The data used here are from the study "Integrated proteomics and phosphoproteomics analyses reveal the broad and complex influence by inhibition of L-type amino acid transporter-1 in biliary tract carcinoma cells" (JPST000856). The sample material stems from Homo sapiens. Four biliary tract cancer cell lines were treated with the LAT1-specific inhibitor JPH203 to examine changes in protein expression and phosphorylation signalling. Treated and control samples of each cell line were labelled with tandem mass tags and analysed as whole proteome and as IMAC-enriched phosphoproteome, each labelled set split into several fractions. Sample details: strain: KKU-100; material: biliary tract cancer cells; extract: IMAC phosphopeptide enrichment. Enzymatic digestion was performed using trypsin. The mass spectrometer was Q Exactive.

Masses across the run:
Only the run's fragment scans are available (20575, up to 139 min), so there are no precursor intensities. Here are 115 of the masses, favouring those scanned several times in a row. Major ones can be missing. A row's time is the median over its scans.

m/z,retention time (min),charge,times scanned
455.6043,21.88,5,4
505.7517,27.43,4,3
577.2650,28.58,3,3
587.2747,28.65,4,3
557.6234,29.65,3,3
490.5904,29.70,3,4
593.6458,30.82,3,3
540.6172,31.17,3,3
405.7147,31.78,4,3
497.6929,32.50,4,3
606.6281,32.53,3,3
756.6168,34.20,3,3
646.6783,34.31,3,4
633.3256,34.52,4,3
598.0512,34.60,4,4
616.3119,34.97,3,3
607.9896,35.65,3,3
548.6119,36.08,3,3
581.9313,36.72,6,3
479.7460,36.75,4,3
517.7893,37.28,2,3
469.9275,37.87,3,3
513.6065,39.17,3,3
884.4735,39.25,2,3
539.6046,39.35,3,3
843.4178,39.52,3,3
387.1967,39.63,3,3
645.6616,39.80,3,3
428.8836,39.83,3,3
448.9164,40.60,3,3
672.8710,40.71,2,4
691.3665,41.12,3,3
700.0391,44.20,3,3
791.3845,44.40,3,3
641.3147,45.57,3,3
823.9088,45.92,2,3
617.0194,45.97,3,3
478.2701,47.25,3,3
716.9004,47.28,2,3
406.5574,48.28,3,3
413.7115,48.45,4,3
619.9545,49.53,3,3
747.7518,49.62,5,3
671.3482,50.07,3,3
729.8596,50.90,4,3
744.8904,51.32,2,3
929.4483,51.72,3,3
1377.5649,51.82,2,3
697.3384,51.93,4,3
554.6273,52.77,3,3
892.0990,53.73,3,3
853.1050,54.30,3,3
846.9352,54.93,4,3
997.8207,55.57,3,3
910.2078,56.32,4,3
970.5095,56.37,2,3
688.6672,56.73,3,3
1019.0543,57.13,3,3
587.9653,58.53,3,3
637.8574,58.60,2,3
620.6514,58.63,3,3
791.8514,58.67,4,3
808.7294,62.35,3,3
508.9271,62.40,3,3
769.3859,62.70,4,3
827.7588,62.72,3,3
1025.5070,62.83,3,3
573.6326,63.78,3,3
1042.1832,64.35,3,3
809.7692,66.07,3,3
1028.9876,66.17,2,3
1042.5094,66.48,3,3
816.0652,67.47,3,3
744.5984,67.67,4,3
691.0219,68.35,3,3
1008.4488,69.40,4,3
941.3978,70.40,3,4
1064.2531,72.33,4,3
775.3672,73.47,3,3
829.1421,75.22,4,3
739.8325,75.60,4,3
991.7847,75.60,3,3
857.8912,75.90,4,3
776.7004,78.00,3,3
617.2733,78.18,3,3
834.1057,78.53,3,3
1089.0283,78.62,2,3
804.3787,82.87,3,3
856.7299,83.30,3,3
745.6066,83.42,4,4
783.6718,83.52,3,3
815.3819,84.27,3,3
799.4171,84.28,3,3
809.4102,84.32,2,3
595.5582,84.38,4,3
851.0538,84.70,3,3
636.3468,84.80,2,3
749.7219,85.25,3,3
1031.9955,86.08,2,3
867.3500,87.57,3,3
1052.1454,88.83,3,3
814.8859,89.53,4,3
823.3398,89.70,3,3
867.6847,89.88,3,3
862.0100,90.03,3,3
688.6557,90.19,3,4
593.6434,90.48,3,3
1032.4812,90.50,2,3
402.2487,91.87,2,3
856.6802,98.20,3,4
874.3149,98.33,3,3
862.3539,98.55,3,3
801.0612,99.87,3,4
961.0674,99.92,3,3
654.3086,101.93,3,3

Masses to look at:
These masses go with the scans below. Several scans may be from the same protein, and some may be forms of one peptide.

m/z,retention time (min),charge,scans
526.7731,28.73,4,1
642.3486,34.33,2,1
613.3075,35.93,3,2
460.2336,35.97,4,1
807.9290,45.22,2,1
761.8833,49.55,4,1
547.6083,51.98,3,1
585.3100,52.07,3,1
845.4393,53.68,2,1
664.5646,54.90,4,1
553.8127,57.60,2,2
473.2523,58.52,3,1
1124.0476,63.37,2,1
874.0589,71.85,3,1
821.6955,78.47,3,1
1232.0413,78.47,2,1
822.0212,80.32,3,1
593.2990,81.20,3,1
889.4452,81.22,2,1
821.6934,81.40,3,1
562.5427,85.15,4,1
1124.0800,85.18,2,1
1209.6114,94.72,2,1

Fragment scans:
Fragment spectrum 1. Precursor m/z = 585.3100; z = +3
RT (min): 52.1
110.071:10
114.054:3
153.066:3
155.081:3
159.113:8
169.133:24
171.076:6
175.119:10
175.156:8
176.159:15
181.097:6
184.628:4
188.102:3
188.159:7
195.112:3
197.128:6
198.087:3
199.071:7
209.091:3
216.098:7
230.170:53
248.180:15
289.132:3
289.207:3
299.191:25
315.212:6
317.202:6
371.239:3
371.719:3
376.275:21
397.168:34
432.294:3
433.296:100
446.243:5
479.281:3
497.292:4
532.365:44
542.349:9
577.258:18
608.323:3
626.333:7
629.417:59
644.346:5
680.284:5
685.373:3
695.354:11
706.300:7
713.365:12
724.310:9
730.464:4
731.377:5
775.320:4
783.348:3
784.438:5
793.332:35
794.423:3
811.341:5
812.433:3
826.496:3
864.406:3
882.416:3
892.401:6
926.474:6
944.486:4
Assignment: [TMT6plex]-S[Phospho]PTESVNTPVGK[TMT6plex]
Match probability: 0.98
Protein: MAP kinase-activating death domain protein (MADD, Q8WXG6)
Matched peaks: int PV-CO 169.133 | int NT-CO 188.102 | int PV 197.128 | int NT-H2O 198.087 | int NT 216.098 | cleaved tag 230.170 | y(4)++ 315.212 | y(1)+ 376.275 | b(1)+ 397.168 | y(2)+ 433.296 | b(3)-H3PO4+ 497.292 | y(3)+ 532.365 | b(3)-H2O+ 577.258 | b(4)-H3PO4+ 626.333 | y(4)+ 629.417 | b(4)-H2O+ 706.300 | b(5)-H3PO4+ 713.365 | b(4)+ 724.310 | y(5)+ 730.464 | a(5)+ 783.348 | b(5)-H2O+ 793.332 | b(5)+ 811.341 | b(6)-H3PO4+ 812.433 | y(6)-H2O+ 826.496 | b(6)-H2O+ 892.401 | b(7)-H3PO4+ 926.474

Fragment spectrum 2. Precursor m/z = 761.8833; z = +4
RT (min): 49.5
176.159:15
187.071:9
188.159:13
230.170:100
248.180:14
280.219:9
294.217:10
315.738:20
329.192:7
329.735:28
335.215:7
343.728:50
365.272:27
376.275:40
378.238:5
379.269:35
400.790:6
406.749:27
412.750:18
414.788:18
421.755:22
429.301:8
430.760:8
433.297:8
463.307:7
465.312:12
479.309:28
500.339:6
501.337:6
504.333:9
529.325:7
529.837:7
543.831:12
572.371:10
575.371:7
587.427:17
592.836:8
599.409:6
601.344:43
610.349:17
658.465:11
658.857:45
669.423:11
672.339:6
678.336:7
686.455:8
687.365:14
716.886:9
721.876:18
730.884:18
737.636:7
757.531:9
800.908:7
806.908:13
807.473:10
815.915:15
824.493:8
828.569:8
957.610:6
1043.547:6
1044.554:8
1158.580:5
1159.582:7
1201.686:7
Assignment: [TMT6plex]-K[TMT6plex]AVAEEDN[Deamidated]GSIGEET[Phospho]DSSPGRK[TMT6plex]
Match probability: 0.90
Protein: Stromal interaction molecule 1 (STIM1, Q13586)
Matched peaks: int GE 187.071 | cleaved tag 230.170 | b(1)++ 294.217 | b(2)++ 329.735 | y(4)-NH3++ 335.215 | y(4)++ 343.728 | y(1)+ 376.275 | y(5)-H2O++ 378.238 | b(3)++ 379.269 | b(4)++ 414.788 | y(6)-H2O++ 421.755 | y(6)++ 430.760 | b(5)++ 479.309 | b(6)++ 543.831 | y(3)-NH3+ 572.371 | b(1)+ 587.427 | b(7)-NH3++ 592.836 | b(7)++ 601.344 | b(2)+ 658.465 | b(8)++ 658.857 | y(4)-NH3+ 669.423 | y(4)+ 686.455 | b(9)++ 687.365 | b(10)-H2O++ 721.876 | b(10)++ 730.884 | b(3)+ 757.531 | y(14)-H3PO4++ 815.915 | b(4)+ 828.569 | b(5)+ 957.610 | b(7)+ 1201.686

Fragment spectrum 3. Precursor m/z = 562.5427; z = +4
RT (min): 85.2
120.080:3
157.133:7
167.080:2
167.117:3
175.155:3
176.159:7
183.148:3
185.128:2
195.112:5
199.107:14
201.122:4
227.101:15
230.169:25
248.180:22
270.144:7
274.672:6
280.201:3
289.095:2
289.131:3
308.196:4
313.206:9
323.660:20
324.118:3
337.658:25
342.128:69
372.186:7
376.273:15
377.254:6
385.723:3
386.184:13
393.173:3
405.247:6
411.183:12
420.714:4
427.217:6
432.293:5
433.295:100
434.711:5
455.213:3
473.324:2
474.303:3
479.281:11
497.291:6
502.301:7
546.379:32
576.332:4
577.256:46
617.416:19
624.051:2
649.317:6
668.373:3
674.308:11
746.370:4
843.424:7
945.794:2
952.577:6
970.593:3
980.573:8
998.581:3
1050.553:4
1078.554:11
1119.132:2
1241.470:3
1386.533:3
Assignment: [TMT6plex]-T[Phospho]PS[Phospho]PPPPIPEDIALGK[TMT6plex]
Match probability: 0.99
Protein: Zinc finger CCCH domain-containing protein 13 (ZC3H13, Q5T200)
Matched peaks: cleaved tag 230.169 | int PPI 308.196 | int PED-H2O 324.118 | int PED 342.128 | y(1)+ 376.273 | int PPPI 405.247 | b(1)+ 411.183 | y(2)+ 433.295 | int IPED 455.213 | int PPPPI 502.301 | y(3)+ 546.379 | b(3)-H3PO4+ 577.256 | y(4)+ 617.416 | int PPIPED 649.317 | b(4)-H3PO4+ 674.308 | b(8)-H3PO4+ 1078.554

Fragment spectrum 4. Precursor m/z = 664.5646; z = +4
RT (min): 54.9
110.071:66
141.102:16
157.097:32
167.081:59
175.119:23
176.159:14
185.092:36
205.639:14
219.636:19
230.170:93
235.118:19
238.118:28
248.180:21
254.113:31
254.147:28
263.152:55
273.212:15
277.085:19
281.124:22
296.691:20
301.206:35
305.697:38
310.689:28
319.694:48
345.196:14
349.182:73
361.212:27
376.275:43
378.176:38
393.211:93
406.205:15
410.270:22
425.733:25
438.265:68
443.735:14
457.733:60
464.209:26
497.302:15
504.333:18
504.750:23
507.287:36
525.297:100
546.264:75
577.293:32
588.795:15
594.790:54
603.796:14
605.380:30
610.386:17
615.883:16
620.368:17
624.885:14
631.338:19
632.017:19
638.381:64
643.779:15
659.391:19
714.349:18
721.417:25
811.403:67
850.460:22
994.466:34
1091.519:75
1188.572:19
Assignment: [TMT6plex]-AHSLM[Oxidation]ELSPSAPPGGS[Phospho]PHLDSSR
Match probability: 0.99
Protein: Stromal interaction molecule 1 (STIM1, Q13586)
Matched peaks: imm. H 110.071 | int SP-CO 157.097 | int SP-H2O 167.081 | y(1)+ 175.119 | int SP 185.092 | b(2)++ 219.636 | cleaved tag 230.170 | int PH 235.118 | b(3)-H2O++ 254.147 | b(3)++ 263.152 | a(1)+ 273.212 | int M[Oxidation]E 277.085 | b(1)+ 301.206 | b(4)-H2O++ 310.689 | b(4)++ 319.694 | y(3)+ 349.182 | b(5)++ 393.211 | y(7)++ 406.205 | a(2)+ 410.270 | b(2)+ 438.265 | b(6)++ 457.733 | y(4)+ 464.209 | a(3)+ 497.302 | b(3)-H2O+ 507.287 | b(3)+ 525.297 | y(11)-H3PO4++ 546.264 | y(5)+ 577.293 | y(12)-H3PO4++ 594.790 | a(4)+ 610.386 | b(4)-H2O+ 620.368 | b(4)+ 638.381 | y(12)++ 643.779 | y(6)+ 714.349 | b(5)-CH4SO+ 721.417 | y(7)+ 811.403 | b(6)-CH4SO+ 850.460 | y(10)-H3PO4+ 994.466 | y(11)-H3PO4+ 1091.519 | y(12)-H3PO4+ 1188.572

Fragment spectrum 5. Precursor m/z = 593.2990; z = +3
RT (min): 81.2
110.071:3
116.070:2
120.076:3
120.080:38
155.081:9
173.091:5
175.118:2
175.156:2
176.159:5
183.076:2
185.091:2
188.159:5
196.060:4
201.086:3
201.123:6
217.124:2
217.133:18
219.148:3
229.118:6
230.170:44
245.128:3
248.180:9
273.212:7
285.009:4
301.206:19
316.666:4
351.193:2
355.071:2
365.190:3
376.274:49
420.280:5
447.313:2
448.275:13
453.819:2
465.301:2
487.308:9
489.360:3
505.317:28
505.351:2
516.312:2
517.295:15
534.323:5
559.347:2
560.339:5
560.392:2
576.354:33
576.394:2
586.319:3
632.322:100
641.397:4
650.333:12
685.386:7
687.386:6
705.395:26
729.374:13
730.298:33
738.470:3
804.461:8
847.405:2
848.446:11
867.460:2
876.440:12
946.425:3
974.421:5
Assignment: [TMT6plex]-AFS[Phospho]DPFVEAEK[TMT6plex]
Match probability: 0.99
Protein: Heat shock 70 kDa protein 4 (HSPA4, P34932)
Matched peaks: imm. F 120.080 | int EA-CO 173.091 | int EA-H2O 183.076 | int EA 201.086 | int VE-CO 201.123 | int PF-CO 217.133 | int VE 229.118 | cleaved tag 230.170 | int PF 245.128 | a(1)+ 273.212 | b(1)+ 301.206 | y(1)+ 376.274 | a(2)+ 420.280 | b(2)+ 448.275 | y(2)-H2O+ 487.308 | y(2)+ 505.317 | b(3)-H3PO4+ 517.295 | y(3)+ 576.354 | b(4)-H3PO4+ 632.322 | y(4)-H2O+ 687.386 | y(4)+ 705.395 | b(5)-H3PO4+ 729.374 | b(4)+ 730.298 | y(5)+ 804.461 | b(6)-H3PO4+ 876.440 | a(6)+ 946.425 | b(6)+ 974.421

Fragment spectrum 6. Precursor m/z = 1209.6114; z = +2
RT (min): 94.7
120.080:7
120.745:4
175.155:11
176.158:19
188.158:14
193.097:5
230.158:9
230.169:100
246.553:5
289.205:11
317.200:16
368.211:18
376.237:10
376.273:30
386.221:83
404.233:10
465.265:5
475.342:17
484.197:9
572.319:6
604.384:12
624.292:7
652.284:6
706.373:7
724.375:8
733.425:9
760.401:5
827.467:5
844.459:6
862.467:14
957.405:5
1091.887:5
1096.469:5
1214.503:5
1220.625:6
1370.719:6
Assignment: [TMT6plex]-SS[Phospho]PATSLFVELDEEEVK[TMT6plex]
Match probability: 0.55
Lower-ranked matches: [TMT6plex]-SSPAT[Phospho]SLFVELDEEEVK[TMT6plex] 0.25; [TMT6plex]-SSPATS[Phospho]LFVELDEEEVK[TMT6plex] 0.20
Protein: Bcl-2-like protein 13 (BCL2L13, Q9BXK5)
Matched peaks, taking the likeliest candidate: imm. F 120.080 | cleaved tag 230.169 | a(1)+ 289.205 | b(1)+ 317.200 | y(1)+ 376.273 | b(2)-H3PO4+ 386.221 | y(2)+ 475.342 | b(2)+ 484.197 | y(3)+ 604.384 | a(4)+ 624.292 | b(4)+ 652.284 | y(10)-H2O++ 724.375 | y(4)+ 733.425 | y(5)-H2O+ 844.459 | y(5)+ 862.467

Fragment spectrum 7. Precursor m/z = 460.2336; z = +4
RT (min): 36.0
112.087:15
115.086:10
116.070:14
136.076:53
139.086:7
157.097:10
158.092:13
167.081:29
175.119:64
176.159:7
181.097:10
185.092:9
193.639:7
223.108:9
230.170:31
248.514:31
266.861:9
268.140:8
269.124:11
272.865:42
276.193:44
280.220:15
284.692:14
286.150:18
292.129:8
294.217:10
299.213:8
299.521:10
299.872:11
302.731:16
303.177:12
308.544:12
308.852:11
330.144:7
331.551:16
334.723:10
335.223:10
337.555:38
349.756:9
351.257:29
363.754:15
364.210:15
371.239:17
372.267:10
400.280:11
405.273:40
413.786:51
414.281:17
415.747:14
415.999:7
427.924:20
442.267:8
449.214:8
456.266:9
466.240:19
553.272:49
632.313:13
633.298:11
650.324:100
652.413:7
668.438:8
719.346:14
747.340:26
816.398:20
Assignment: [TMT6plex]-K[TMT6plex]RT[Phospho]PS[Phospho]PSYQR
Match probability: 0.99
Protein: Zinc finger CCCH domain-containing protein 13 (ZC3H13, Q5T200)
Matched peaks: imm. R-NH3 112.087 | imm. Y 136.076 | int PS-CO 157.097 | y(1)-NH3+ 158.092 | int PS-H2O 167.081 | y(1)+ 175.119 | int PS 185.092 | cleaved tag 230.170 | b(2)+++ 248.514 | y(2)-NH3+ 286.150 | int YQ 292.129 | b(1)++ 294.217 | y(2)+ 303.177 | b(3)+++ 308.852 | b(2)-NH3++ 363.754 | b(2)++ 372.267 | b(3)-H3PO4++ 413.786 | y(3)-NH3+ 449.214 | y(3)+ 466.240 | y(4)+ 553.272 | y(5)-H2O+ 632.313 | y(5)-NH3+ 633.298 | y(5)+ 650.324 | y(6)-H3PO4+ 719.346 | y(7)-H3PO4+ 816.398

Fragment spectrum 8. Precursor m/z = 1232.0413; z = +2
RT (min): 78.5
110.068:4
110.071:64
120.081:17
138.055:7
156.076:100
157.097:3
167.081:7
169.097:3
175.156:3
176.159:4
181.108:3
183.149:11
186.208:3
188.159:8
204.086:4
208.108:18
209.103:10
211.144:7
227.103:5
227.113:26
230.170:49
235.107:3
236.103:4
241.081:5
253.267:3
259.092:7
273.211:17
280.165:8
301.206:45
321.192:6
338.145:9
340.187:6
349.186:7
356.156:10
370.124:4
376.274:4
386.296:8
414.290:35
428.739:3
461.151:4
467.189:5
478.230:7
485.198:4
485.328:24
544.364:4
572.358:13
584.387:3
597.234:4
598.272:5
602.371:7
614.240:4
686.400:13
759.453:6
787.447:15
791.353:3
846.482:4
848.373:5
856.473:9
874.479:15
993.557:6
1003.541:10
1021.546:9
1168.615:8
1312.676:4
Assignment: [TMT6plex]-ALASNTSFFSGC[Carbamidomethyl]S[Phospho]PIEEEAH
Match probability: 0.95
Lower-ranked matches: [TMT6plex]-ALASNTSFFS[Phospho]GC[Carbamidomethyl]SPIEEEAH 0.05
Protein: Chromosome-associated kinesin KIF4A (KIF4A, O95239) (or a close relative)
Matched peaks, taking the likeliest candidate: imm. H 110.071 | imm. F 120.081 | y(1)+ 156.076 | int PI-CO 183.149 | y(2)-H2O+ 209.103 | int PI 211.144 | y(2)+ 227.113 | cleaved tag 230.170 | int SF 235.107 | int EE-H2O 241.081 | int EE 259.092 | a(1)+ 273.211 | b(1)+ 301.206 | y(3)-H2O+ 338.145 | int PIE 340.187 | y(3)+ 356.156 | a(2)+ 386.296 | b(2)+ 414.290 | y(4)-H2O+ 467.189 | y(4)+ 485.198 | b(3)+ 485.328 | a(4)+ 544.364 | b(4)+ 572.358 | int PIEEE 598.272 | y(5)+ 614.240 | b(5)+ 686.400 | a(6)+ 759.453 | b(6)+ 787.447 | a(7)+ 846.482 | b(7)-H2O+ 856.473 | b(7)+ 874.479 | a(8)+ 993.557 | b(8)-H2O+ 1003.541 | b(8)+ 1021.546 | b(9)+ 1168.615 | b(11)+ 1312.676

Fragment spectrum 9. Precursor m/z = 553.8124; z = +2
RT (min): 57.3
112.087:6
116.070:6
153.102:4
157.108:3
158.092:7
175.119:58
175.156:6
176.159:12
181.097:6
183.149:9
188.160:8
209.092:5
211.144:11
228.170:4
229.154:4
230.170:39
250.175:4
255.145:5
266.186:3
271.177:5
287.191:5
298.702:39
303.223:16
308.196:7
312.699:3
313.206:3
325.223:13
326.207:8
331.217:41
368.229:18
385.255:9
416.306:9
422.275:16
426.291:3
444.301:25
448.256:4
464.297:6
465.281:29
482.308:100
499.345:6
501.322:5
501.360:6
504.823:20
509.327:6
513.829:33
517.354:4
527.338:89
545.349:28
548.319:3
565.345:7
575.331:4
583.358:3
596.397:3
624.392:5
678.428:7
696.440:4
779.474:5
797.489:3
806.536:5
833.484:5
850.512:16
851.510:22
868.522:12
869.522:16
Assignment: [TMT6plex]-TLT[Phospho]PPLR
Match probability: 0.99
Protein: Zinc finger CCCH domain-containing protein 13 (ZC3H13, Q5T200)
Matched peaks: imm. R-NH3 112.087 | y(1)-H2O+ 157.108 | y(1)-NH3+ 158.092 | y(1)+ 175.119 | int PL-CO 183.149 | int PL 211.144 | cleaved tag 230.170 | y(2)-NH3+ 271.177 | a(1)+ 303.223 | int PPL 308.196 | b(1)+ 331.217 | y(3)-NH3+ 368.229 | y(3)+ 385.255 | a(2)+ 416.306 | b(2)-H2O+ 426.291 | b(2)+ 444.301 | y(4)-H2O+ 464.297 | y(4)-NH3+ 465.281 | y(4)+ 482.308 | parent-H3PO4++ 504.823 | b(3)-H3PO4+ 527.338 | y(5)-H3PO4+ 565.345 | b(4)-H3PO4+ 624.392 | y(6)-H3PO4+ 678.428

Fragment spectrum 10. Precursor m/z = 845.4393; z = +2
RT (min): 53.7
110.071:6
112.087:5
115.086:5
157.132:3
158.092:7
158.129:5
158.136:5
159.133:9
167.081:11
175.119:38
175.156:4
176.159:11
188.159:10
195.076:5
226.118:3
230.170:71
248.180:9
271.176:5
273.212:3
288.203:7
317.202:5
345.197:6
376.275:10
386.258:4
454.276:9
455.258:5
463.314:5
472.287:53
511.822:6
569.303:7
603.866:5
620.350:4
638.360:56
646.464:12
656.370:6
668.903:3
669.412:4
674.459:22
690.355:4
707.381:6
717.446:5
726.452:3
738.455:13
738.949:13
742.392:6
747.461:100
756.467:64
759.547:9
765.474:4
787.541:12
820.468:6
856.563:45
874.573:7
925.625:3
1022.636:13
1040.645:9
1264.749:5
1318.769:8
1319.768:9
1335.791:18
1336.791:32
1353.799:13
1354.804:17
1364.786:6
Assignment: [TMT6plex]-SK[TMT6plex]LS[Phospho]PS[Phospho]PSLR
Match probability: 0.98
Protein: Zinc finger CCCH domain-containing protein 13 (ZC3H13, Q5T200)
Matched peaks: imm. R-NH3 112.087 | y(1)-NH3+ 158.092 | y(1)+ 175.119 | cleaved tag 230.170 | y(2)-NH3+ 271.176 | y(2)+ 288.203 | b(1)+ 317.202 | y(4)-H2O+ 454.276 | y(4)-NH3+ 455.258 | y(4)+ 472.287 | y(6)-H3PO4+ 638.360 | a(2)+ 646.464 | b(2)+ 674.459 | a(3)+ 759.547 | b(3)+ 787.541 | b(4)-H3PO4+ 856.563

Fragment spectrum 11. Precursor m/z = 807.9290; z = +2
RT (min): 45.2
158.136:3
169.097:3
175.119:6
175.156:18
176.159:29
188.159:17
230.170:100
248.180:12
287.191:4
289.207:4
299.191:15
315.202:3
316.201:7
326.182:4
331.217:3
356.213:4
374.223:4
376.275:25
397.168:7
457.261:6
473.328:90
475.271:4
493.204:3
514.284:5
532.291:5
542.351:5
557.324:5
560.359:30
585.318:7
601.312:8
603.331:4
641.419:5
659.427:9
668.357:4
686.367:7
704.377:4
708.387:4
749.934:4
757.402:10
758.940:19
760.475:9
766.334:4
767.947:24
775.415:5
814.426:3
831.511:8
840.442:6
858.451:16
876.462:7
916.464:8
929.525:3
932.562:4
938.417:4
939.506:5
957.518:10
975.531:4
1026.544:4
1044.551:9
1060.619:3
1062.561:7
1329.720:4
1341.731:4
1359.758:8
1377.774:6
Assignment: [TMT6plex]-S[Phospho]GTGATATVSPK[TMT6plex]
Match probability: 0.85
Lower-ranked matches: [TMT6plex]-SGT[Phospho]GATATVSPK[TMT6plex] 0.05
Protein: Actin-histidine N-methyltransferase (SETD3, Q86TU7)
Matched peaks, taking the likeliest candidate: cleaved tag 230.170 | b(2)-H3PO4+ 356.213 | y(1)+ 376.275 | b(1)+ 397.168 | b(3)-H3PO4+ 457.261 | y(2)+ 473.328 | b(4)-H3PO4+ 514.284 | y(3)-H2O+ 542.351 | y(3)+ 560.359 | b(5)-H3PO4+ 585.318 | y(4)-H2O+ 641.419 | y(4)+ 659.427 | b(6)-H3PO4+ 686.367 | b(7)-H3PO4+ 757.402 | parent-H3PO4++ 758.940 | y(5)+ 760.475 | b(6)-H2O+ 766.334 | y(6)+ 831.511 | b(8)-H3PO4+ 858.451 | y(7)+ 932.562 | b(8)-H2O+ 938.417 | b(9)-H3PO4+ 957.518 | b(10)-H3PO4+ 1044.551 | y(9)+ 1060.619

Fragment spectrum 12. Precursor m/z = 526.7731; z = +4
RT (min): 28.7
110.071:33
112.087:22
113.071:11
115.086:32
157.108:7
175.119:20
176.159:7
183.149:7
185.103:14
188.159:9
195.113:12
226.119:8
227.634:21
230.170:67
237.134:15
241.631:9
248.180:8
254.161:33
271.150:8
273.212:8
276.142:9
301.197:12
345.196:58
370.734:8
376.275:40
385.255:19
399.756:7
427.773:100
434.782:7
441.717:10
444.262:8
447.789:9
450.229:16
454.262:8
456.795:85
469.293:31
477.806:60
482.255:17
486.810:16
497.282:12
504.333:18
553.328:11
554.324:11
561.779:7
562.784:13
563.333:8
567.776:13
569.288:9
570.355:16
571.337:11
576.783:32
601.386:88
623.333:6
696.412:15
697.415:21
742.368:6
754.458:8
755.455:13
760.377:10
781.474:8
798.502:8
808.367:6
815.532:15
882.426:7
Assignment: [TMT6plex]-DHSSSRPSS[Phospho]PRPQK[TMT6plex]
Match probability: 0.95
Protein: BTB/POZ domain-containing protein 10 (BTBD10, Q9BSF8)
Matched peaks: imm. H 110.071 | imm. R-NH3 112.087 | cleaved tag 230.170 | b(2)++ 241.631 | b(3)-H2O++ 276.142 | y(3)++ 301.197 | b(1)+ 345.196 | y(4)-NH3++ 370.734 | y(1)+ 376.275 | y(5)++ 427.773 | b(6)-NH3++ 441.717 | b(6)++ 450.229 | a(2)+ 454.262 | b(2)+ 482.255 | y(2)+ 504.333 | y(8)-H3PO4++ 554.324 | b(3)+ 569.288 | b(9)-H3PO4++ 576.783 | y(3)+ 601.386 | b(6)-NH3+ 882.426

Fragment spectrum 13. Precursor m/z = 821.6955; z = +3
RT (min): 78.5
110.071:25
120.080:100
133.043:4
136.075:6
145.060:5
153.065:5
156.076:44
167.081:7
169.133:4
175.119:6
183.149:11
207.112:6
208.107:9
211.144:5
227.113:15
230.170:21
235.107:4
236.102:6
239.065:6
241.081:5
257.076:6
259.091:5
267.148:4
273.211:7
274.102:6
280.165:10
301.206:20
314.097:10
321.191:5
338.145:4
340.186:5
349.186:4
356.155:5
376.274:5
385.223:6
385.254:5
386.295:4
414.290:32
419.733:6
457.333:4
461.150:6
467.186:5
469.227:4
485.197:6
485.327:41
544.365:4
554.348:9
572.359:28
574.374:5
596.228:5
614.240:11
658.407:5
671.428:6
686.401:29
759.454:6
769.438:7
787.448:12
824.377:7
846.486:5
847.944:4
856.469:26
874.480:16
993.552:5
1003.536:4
Same neutral mass as scan 8, in a different charge state and at about the same time. The peaks in common include that scan's b(5)+, b(6)+, b(7)+, y(1)+, y(2)+, y(3)+, y(4)+ and y(5)+.
Assignment: [TMT6plex]-ALASNTSFFSGC[Carbamidomethyl]S[Phospho]PIEEEAH
Match probability: 0.80
Lower-ranked matches: [TMT6plex]-ALASNTSFFS[Phospho]GC[Carbamidomethyl]SPIEEEAH 0.20
Protein: Chromosome-associated kinesin KIF4A (KIF4A, O95239) (or a close relative)
Matched peaks, taking the likeliest candidate: imm. H 110.071 | imm. F 120.080 | imm. C(cam) 133.043 | int SG 145.060 | y(1)+ 156.076 | int PI-CO 183.149 | int SF-CO 207.112 | int PI 211.144 | y(2)+ 227.113 | cleaved tag 230.170 | int SF 235.107 | int EE-H2O 241.081 | int EE 259.091 | a(1)+ 273.211 | b(1)+ 301.206 | y(3)-H2O+ 338.145 | int PIE 340.186 | y(3)+ 356.155 | a(2)+ 386.295 | b(2)+ 414.290 | a(3)+ 457.333 | y(4)-H2O+ 467.186 | int PIEE 469.227 | y(4)+ 485.197 | b(3)+ 485.327 | a(4)+ 544.365 | b(4)-H2O+ 554.348 | b(4)+ 572.359 | y(5)-H2O+ 596.228 | y(5)+ 614.240 | a(5)+ 658.407 | b(5)+ 686.401 | a(6)+ 759.454 | b(6)-H2O+ 769.438 | b(6)+ 787.448 | y(7)+ 824.377 | a(7)+ 846.486 | b(7)-H2O+ 856.469 | b(7)+ 874.480 | b(8)-H2O+ 1003.536

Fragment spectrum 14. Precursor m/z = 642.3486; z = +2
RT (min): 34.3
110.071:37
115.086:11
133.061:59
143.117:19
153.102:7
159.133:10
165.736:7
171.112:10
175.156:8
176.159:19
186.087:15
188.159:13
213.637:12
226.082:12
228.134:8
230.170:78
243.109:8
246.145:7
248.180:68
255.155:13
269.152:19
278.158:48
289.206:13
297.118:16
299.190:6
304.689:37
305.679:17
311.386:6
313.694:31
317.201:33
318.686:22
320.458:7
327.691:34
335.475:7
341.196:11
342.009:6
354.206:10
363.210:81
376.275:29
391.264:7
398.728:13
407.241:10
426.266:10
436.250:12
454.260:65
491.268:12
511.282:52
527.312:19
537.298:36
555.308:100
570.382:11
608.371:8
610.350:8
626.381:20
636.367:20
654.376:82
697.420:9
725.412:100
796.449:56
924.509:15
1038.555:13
Assignment: [TMT6plex]-SHTVAAQGGIN
Match probability: 0.99
Protein: Succinate dehydrogenase [ubiquinone] flavoprotein subunit, mitochondrial (SDHA, P31040)
Matched peaks: imm. H 110.071 | y(1)+ 133.061 | int VA-CO 143.117 | int VA 171.112 | int QG 186.087 | y(2)-H2O+ 228.134 | cleaved tag 230.170 | int QGG 243.109 | y(2)+ 246.145 | a(1)+ 289.206 | b(1)+ 317.201 | b(5)-H2O++ 354.206 | b(5)++ 363.210 | b(6)++ 398.728 | a(2)+ 426.266 | b(2)-H2O+ 436.250 | b(2)+ 454.260 | b(8)++ 491.268 | a(3)+ 527.312 | b(3)-H2O+ 537.298 | b(3)+ 555.308 | a(4)+ 626.381 | b(4)-H2O+ 636.367 | b(4)+ 654.376 | a(5)+ 697.420 | b(5)+ 725.412 | b(6)+ 796.449 | b(7)+ 924.509 | b(9)+ 1038.555

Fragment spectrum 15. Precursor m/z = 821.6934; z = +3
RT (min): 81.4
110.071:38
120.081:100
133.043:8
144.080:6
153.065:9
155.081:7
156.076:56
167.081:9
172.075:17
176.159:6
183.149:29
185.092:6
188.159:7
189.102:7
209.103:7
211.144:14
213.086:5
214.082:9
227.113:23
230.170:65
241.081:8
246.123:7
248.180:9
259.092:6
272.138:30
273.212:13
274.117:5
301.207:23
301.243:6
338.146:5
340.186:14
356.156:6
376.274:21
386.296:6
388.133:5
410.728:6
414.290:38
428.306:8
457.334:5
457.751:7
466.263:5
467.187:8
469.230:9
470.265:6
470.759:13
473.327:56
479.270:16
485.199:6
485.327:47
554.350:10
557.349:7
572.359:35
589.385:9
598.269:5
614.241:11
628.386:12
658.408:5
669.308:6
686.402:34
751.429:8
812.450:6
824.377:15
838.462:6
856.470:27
Assignment: [TMT6plex]-ALASNTSFFSGC[Carbamidomethyl]S[Phospho]PIEEEAH
Match probability: 0.45
Lower-ranked matches: [TMT6plex]-ALASNT[Phospho]SFFSGC[Carbamidomethyl]SPIEEEAH 0.30; [TMT6plex]-ALASNTS[Phospho]FFSGC[Carbamidomethyl]SPIEEEAH 0.15; [TMT6plex]-ALASNTSFFS[Phospho]GC[Carbamidomethyl]SPIEEEAH 0.10
Protein: Chromosome-associated kinesin KIF4A (KIF4A, O95239) (or a close relative)
Matched peaks, taking the likeliest candidate: imm. H 110.071 | imm. F 120.081 | imm. C(cam) 133.043 | y(1)+ 156.076 | int PI-CO 183.149 | y(2)-H2O+ 209.103 | int PI 211.144 | y(2)+ 227.113 | cleaved tag 230.170 | int EE-H2O 241.081 | int EE 259.092 | a(1)+ 273.212 | b(1)+ 301.207 | y(3)-H2O+ 338.146 | int PIE 340.186 | y(3)+ 356.156 | a(2)+ 386.296 | int EEE 388.133 | b(2)+ 414.290 | a(3)+ 457.334 | y(4)-H2O+ 467.187 | int PIEE 469.230 | y(4)+ 485.199 | b(3)+ 485.327 | b(4)-H2O+ 554.350 | b(4)+ 572.359 | int PIEEE 598.269 | y(5)+ 614.241 | a(5)+ 658.408 | int PIEEEA 669.308 | b(5)+ 686.402 | y(7)+ 824.377 | b(7)-H2O+ 856.470

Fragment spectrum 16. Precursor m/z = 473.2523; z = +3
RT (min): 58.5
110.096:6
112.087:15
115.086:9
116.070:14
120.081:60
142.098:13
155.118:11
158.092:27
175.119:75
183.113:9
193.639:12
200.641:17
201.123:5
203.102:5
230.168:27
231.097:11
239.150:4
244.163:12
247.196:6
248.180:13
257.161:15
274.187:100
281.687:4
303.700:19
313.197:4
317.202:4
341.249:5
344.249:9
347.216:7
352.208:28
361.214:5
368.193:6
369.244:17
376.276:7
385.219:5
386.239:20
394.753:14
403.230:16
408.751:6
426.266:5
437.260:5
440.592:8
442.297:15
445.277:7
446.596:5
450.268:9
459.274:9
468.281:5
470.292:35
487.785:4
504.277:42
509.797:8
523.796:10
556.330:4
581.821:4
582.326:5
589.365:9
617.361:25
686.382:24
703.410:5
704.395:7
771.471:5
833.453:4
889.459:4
Assignment: [TMT6plex]-RTFS[Phospho]LTEVR
Match probability: 0.98
Protein: Chromosome-associated kinesin KIF4A (KIF4A, O95239)
Matched peaks: imm. R-NH3 112.087 | imm. F 120.081 | y(1)-NH3+ 158.092 | y(1)+ 175.119 | b(1)++ 193.639 | int TE-CO 203.102 | cleaved tag 230.168 | int TE 231.097 | b(2)++ 244.163 | y(2)-NH3+ 257.161 | y(2)+ 274.187 | b(4)-H3PO4++ 352.208 | y(3)-H2O+ 385.219 | y(3)+ 403.230 | b(5)-H3PO4++ 408.751 | parent-H3PO4+++ 440.592 | b(6)-H3PO4++ 459.274 | b(2)-NH3+ 470.292 | y(4)+ 504.277 | b(7)-H3PO4++ 523.796 | y(5)+ 617.361 | y(6)-H3PO4+ 686.382 | b(4)-H3PO4+ 703.410 | y(7)-H3PO4+ 833.453

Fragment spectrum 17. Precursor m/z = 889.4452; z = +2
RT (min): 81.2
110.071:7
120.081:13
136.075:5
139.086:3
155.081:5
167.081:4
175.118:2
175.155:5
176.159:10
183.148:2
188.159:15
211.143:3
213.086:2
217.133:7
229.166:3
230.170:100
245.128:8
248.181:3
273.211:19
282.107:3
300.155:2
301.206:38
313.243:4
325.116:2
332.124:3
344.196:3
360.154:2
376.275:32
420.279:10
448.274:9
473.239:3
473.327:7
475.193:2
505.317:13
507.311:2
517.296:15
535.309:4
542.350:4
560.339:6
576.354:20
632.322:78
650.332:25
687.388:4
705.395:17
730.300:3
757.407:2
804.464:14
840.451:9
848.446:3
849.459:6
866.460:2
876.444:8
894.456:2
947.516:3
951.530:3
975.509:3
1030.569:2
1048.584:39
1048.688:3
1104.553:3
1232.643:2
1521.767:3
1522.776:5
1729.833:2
The same neutral mass as scan 5, in a different charge state and at about the same time. The peaks in common include that scan's b(1)+, b(2)+, b(4)+, y(1)+, y(2)+, y(3)+, y(4)+ and y(5)+.
Assignment: [TMT6plex]-AFS[Phospho]DPFVEAEK[TMT6plex]
Match probability: 0.99
Protein: Heat shock 70 kDa protein 4 (HSPA4, P34932)
Matched peaks: imm. F 120.081 | int DP 213.086 | int PF-CO 217.133 | cleaved tag 230.170 | int PF 245.128 | a(1)+ 273.211 | int VEA 300.155 | b(1)+ 301.206 | int PFV 344.196 | int DPF 360.154 | y(1)+ 376.275 | a(2)+ 420.279 | b(2)+ 448.274 | int PFVE 473.239 | y(2)+ 505.317 | b(3)-H3PO4+ 517.296 | y(3)+ 576.354 | b(4)-H3PO4+ 632.322 | y(4)-H2O+ 687.388 | y(4)+ 705.395 | b(4)+ 730.300 | y(5)+ 804.464 | parent-H3PO4++ 840.451 | b(6)-H3PO4+ 876.444 | y(6)+ 951.530 | b(7)-H3PO4+ 975.509 | y(7)-H2O+ 1030.569 | y(7)+ 1048.584 | b(8)-H3PO4+ 1104.553 | y(9)-H3PO4+ 1232.643

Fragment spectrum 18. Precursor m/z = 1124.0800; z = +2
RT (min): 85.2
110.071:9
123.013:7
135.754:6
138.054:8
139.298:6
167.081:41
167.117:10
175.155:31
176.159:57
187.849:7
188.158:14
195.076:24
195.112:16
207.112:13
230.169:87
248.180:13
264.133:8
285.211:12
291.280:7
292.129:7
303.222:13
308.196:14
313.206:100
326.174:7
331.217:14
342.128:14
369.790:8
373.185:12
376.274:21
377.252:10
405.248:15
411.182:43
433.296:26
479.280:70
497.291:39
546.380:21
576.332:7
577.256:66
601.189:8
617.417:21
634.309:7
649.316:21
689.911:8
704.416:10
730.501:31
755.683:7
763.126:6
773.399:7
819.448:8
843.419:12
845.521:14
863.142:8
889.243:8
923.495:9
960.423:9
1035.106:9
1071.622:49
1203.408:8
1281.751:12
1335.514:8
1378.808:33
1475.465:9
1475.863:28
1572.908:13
The same neutral mass as scan 3, in a different charge state and at about the same time. The peaks in common include that scan's b(1)+, y(1)+, y(2)+, y(3)+ and y(4)+.
Assignment: [TMT6plex]-T[Phospho]PS[Phospho]PPPPIPEDIALGK[TMT6plex]
Match probability: 0.99
Protein: Zinc finger CCCH domain-containing protein 13 (ZC3H13, Q5T200)
Matched peaks: cleaved tag 230.169 | int PPI 308.196 | int PED 342.128 | y(1)+ 376.274 | int PPPI 405.248 | b(1)+ 411.182 | y(2)+ 433.296 | y(3)+ 546.380 | b(3)-H3PO4+ 577.256 | y(4)+ 617.417 | int PPIPED 649.316 | y(11)++ 689.911 | y(5)+ 730.501 | y(6)+ 845.521 | y(8)+ 1071.622 | y(10)+ 1281.751 | y(11)+ 1378.808 | y(12)+ 1475.863 | y(13)+ 1572.908

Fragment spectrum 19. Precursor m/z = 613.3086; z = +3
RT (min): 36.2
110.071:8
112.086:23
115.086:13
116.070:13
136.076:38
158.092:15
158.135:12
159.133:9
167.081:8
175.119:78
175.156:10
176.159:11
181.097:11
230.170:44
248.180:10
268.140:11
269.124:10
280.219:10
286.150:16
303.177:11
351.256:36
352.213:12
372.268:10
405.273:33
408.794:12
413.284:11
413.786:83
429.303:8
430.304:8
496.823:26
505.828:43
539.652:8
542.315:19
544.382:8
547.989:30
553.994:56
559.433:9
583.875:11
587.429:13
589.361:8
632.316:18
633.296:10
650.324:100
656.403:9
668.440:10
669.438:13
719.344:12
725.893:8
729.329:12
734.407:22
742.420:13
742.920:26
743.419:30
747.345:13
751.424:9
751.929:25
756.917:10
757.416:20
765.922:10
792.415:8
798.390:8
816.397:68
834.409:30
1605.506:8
The same neutral mass as scan 7, at another charge and at about the same time. The peaks in common include that scan's b(2)++, y(1)+, y(2)+ and y(5)+.
Assignment: [TMT6plex]-K[TMT6plex]RT[Phospho]PS[Phospho]PSYQR
Match probability: 0.98
Protein: Zinc finger CCCH domain-containing protein 13 (ZC3H13, Q5T200)
Matched peaks: imm. R-NH3 112.086 | imm. Y 136.076 | y(1)-NH3+ 158.092 | y(1)+ 175.119 | cleaved tag 230.170 | y(2)-NH3+ 286.150 | y(2)+ 303.177 | b(2)++ 372.268 | b(3)-H3PO4++ 413.786 | a(1)+ 559.433 | b(1)+ 587.429 | y(5)-H2O+ 632.316 | y(5)-NH3+ 633.296 | y(5)+ 650.324 | y(6)-H3PO4+ 719.344 | y(7)-H3PO4+ 816.397

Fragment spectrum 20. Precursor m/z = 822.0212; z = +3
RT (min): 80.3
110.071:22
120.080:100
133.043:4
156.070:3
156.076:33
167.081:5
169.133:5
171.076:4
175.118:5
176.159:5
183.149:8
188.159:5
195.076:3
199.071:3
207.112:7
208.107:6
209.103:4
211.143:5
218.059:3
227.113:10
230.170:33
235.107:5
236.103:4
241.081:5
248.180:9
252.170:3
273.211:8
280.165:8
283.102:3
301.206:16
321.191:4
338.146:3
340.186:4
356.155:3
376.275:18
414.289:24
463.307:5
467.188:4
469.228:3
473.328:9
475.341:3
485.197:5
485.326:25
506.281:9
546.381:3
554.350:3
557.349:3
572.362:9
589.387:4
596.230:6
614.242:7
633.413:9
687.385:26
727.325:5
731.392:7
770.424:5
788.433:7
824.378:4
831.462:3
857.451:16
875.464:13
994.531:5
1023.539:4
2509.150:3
Against scan 8, this peptide measures about 0.97 Da heavier. The peaks in common include scan 8's b(2)+, b(3)+, b(4)+, y(1)+, y(2)+, y(3)+, y(4)+ and y(5)+. Moved by the same mass: scan 8's b(5)+ to 687.385.
Assignment: [TMT6plex]-ALASN[Deamidated]T[Phospho]SFFSGC[Carbamidomethyl]SPIEEEAH
Match probability: 0.90
Protein: Chromosome-associated kinesin KIF4A (KIF4A, O95239) (or a close relative)
Matched peaks: imm. H 110.071 | imm. F 120.080 | imm. C(cam) 133.043 | y(1)+ 156.076 | int PI-CO 183.149 | int SF-CO 207.112 | y(2)-H2O+ 209.103 | int PI 211.143 | int GC[Carbamidomethyl] 218.059 | y(2)+ 227.113 | cleaved tag 230.170 | int SF 235.107 | a(1)+ 273.211 | b(1)+ 301.206 | y(3)-H2O+ 338.146 | int PIE 340.186 | y(3)+ 356.155 | b(2)+ 414.289 | y(4)-H2O+ 467.188 | int PIEE 469.228 | y(4)+ 485.197 | b(3)+ 485.326 | b(4)-H2O+ 554.350 | b(4)+ 572.362 | y(5)-H2O+ 596.230 | y(5)+ 614.242 | b(5)+ 687.385 | y(6)+ 727.325 | b(6)-H3PO4+ 770.424 | y(7)+ 824.378 | b(7)-H3PO4+ 857.451

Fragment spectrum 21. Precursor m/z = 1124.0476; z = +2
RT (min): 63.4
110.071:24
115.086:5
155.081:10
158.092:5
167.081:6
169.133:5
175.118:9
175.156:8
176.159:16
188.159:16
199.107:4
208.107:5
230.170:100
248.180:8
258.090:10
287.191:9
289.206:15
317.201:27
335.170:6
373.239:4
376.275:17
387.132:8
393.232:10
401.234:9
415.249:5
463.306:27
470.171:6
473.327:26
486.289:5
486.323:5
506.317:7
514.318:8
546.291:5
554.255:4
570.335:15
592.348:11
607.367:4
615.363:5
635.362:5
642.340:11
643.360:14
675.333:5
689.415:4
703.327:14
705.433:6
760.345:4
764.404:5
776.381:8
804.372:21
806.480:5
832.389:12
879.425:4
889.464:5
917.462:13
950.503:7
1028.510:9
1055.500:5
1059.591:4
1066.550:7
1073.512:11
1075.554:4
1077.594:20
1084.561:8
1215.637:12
Assignment: [TMT6plex]-GNIETTSEDGQVFS[Phospho]PK[TMT6plex]
Match probability: 0.75
Lower-ranked matches: [TMT6plex]-GNIET[Phospho]TSEDGQVFSPK[TMT6plex] 0.10
Protein: Zinc finger CCCH domain-containing protein 13 (ZC3H13, Q5T200)
Matched peaks, taking the likeliest candidate: cleaved tag 230.170 | b(1)+ 287.191 | a(2)+ 373.239 | y(1)+ 376.275 | b(2)+ 401.234 | y(2)+ 473.327 | a(3)+ 486.323 | b(3)+ 514.318 | a(4)+ 615.363 | b(4)+ 643.360 | y(4)-H3PO4+ 689.415

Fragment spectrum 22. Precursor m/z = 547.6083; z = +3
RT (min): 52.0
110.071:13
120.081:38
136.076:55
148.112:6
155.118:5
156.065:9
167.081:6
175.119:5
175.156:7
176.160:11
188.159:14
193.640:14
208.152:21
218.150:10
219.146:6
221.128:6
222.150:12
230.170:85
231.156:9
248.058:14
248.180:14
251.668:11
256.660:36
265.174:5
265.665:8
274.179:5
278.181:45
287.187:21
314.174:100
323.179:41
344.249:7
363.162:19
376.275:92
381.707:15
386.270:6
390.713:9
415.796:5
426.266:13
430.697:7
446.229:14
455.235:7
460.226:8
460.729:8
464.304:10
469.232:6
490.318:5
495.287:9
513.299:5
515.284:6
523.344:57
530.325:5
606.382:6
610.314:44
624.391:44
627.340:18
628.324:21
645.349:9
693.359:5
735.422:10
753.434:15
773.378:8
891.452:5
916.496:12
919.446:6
Assignment: [TMT6plex]-RGS[Phospho]DYETFK[TMT6plex]
Match probability: 0.98
Protein: All-trans-retinol 13,14-reductase (RETSAT, Q6NUM9)
Matched peaks: imm. F 120.081 | imm. Y 136.076 | b(1)++ 193.640 | b(2)++ 222.150 | cleaved tag 230.170 | b(3)-H3PO4++ 256.660 | b(4)-H3PO4++ 314.174 | b(4)++ 363.162 | y(1)+ 376.275 | b(1)+ 386.270 | b(2)-NH3+ 426.266 | b(6)-H3PO4++ 460.226 | b(6)-H3PO4++ isotope 460.729 | y(2)+ 523.344 | y(3)-H2O+ 606.382 | y(3)+ 624.391 | b(4)-H3PO4+ 627.340 | y(4)-H2O+ 735.422 | y(4)+ 753.434 | y(5)+ 916.496 | b(6)-H3PO4+ 919.446

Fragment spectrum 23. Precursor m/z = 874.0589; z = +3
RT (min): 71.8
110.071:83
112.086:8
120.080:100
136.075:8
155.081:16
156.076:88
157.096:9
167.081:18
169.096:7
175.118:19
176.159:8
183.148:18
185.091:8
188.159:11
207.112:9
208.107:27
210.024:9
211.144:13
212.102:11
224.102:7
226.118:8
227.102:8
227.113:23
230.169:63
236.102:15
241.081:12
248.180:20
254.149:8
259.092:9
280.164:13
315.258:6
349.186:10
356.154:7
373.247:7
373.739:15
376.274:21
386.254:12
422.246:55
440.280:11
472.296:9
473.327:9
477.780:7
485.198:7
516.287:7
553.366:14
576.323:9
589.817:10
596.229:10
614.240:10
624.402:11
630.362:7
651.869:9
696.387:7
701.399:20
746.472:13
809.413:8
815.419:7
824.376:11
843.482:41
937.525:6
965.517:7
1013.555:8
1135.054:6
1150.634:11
Against scan 20, this peptide measures about 156.11 Da heavier. Shared peaks include scan 20's y(1)+, y(2)+, y(3)+, y(4)+, y(5)+ and y(7)+. Moved by the same mass: scan 20's b(5)+ to 843.482 (b(6)+ here).
Assignment: [TMT6plex]-RALASN[Deamidated]T[Phospho]SFFSGC[Carbamidomethyl]SPIEEEAH
Match probability: 0.85
Protein: Chromosome-associated kinesin KIF4A (KIF4A, O95239) (or a close relative)
Matched peaks: imm. H 110.071 | imm. R-NH3 112.086 | imm. F 120.080 | y(1)+ 156.076 | int SP-CO 157.096 | int SP-H2O 167.081 | int PI-CO 183.148 | int SP 185.091 | int PI 211.144 | y(2)+ 227.113 | cleaved tag 230.169 | int EE-H2O 241.081 | int EE 259.092 | y(3)+ 356.154 | b(6)++ 422.246 | b(2)-NH3+ 440.280 | y(4)+ 485.198 | b(3)-NH3+ 553.366 | y(5)-H2O+ 596.229 | y(5)+ 614.240 | b(4)-NH3+ 624.402 | y(7)+ 824.376 | b(6)+ 843.482 | b(8)-H3PO4+ 1013.555

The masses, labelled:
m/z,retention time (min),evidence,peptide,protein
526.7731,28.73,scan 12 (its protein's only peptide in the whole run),[TMT6plex]-DHSSSRPSS[Phospho]PRPQK[TMT6plex],BTBD10 (rests on one peptide)
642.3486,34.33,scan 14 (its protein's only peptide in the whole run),[TMT6plex]-SHTVAAQGGIN,SDHA (rests on one peptide)
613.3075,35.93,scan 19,[TMT6plex]-K[TMT6plex]RT[Phospho]PS[Phospho]PSYQR,ZC3H13
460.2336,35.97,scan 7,[TMT6plex]-K[TMT6plex]RT[Phospho]PS[Phospho]PSYQR,ZC3H13
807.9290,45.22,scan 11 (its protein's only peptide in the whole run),[TMT6plex]-S[Phospho]GTGATATVSPK[TMT6plex] (site uncertain),SETD3 (rests on one peptide)
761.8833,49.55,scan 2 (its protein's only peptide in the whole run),[TMT6plex]-K[TMT6plex]AVAEEDN[Deamidated]GSIGEET[Phospho]DSSPGRK[TMT6plex],STIM1 (rests on one peptide)
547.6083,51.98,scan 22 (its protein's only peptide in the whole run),[TMT6plex]-RGS[Phospho]DYETFK[TMT6plex],RETSAT (rests on one peptide)
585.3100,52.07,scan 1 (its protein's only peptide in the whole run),[TMT6plex]-S[Phospho]PTESVNTPVGK[TMT6plex],MADD (rests on one peptide)
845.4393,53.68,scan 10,[TMT6plex]-SK[TMT6plex]LS[Phospho]PS[Phospho]PSLR,ZC3H13
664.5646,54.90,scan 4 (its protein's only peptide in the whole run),[TMT6plex]-AHSLM[Oxidation]ELSPSAPPGGS[Phospho]PHLDSSR,STIM1 (rests on one peptide)
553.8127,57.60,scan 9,[TMT6plex]-TLT[Phospho]PPLR,ZC3H13
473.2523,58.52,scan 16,[TMT6plex]-RTFS[Phospho]LTEVR,KIF4A
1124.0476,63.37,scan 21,[TMT6plex]-GNIETTSEDGQVFS[Phospho]PK[TMT6plex] (site uncertain),ZC3H13
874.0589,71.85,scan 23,[TMT6plex]-RALASN[Deamidated]T[Phospho]SFFSGC[Carbamidomethyl]SPIEEEAH,KIF4A (or a close relative)
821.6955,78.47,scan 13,[TMT6plex]-ALASNTSFFSGC[Carbamidomethyl]S[Phospho]PIEEEAH (site uncertain),KIF4A (or a close relative)
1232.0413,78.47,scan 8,[TMT6plex]-ALASNTSFFSGC[Carbamidomethyl]S[Phospho]PIEEEAH (site uncertain),KIF4A (or a close relative)
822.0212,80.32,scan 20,[TMT6plex]-ALASN[Deamidated]T[Phospho]SFFSGC[Carbamidomethyl]SPIEEEAH,KIF4A (or a close relative)
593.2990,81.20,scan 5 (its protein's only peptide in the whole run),[TMT6plex]-AFS[Phospho]DPFVEAEK[TMT6plex],HSPA4 (rests on one peptide)
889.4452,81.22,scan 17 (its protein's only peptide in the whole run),[TMT6plex]-AFS[Phospho]DPFVEAEK[TMT6plex],HSPA4 (rests on one peptide)
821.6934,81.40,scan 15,[TMT6plex]-ALASNTSFFSGC[Carbamidomethyl]S[Phospho]PIEEEAH (site uncertain),KIF4A (or a close relative)
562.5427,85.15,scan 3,[TMT6plex]-T[Phospho]PS[Phospho]PPPPIPEDIALGK[TMT6plex],ZC3H13
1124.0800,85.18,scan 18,[TMT6plex]-T[Phospho]PS[Phospho]PPPPIPEDIALGK[TMT6plex],ZC3H13
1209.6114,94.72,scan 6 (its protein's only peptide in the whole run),[TMT6plex]-SS[Phospho]PATSLFVELDEEEVK[TMT6plex] (site uncertain),BCL2L13 (rests on one peptide)

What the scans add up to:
- Scans 2 and 4: 2 peptides of Stromal interaction molecule 1 (STIM1, Q13586). These scans cover residues 593-615 and 651-672 of its 685 residues.
- Scans 3, 7, 9, 10, 18, 19 and 21: 5 peptides of Zinc finger CCCH domain-containing protein 13 (ZC3H13, Q5T200). These scans cover residues 204-213, 263-278, 352-368 and 980-995 of its 1668 residues.
- Scans 8, 13, 15, 16, 20 and 23: 3 peptides of Chromosome-associated kinesin KIF4A (KIF4A, O95239). These scans cover residues 798-806 and 1212-1232 of its 1232 residues. 2 of the peptides could also come from a close relative.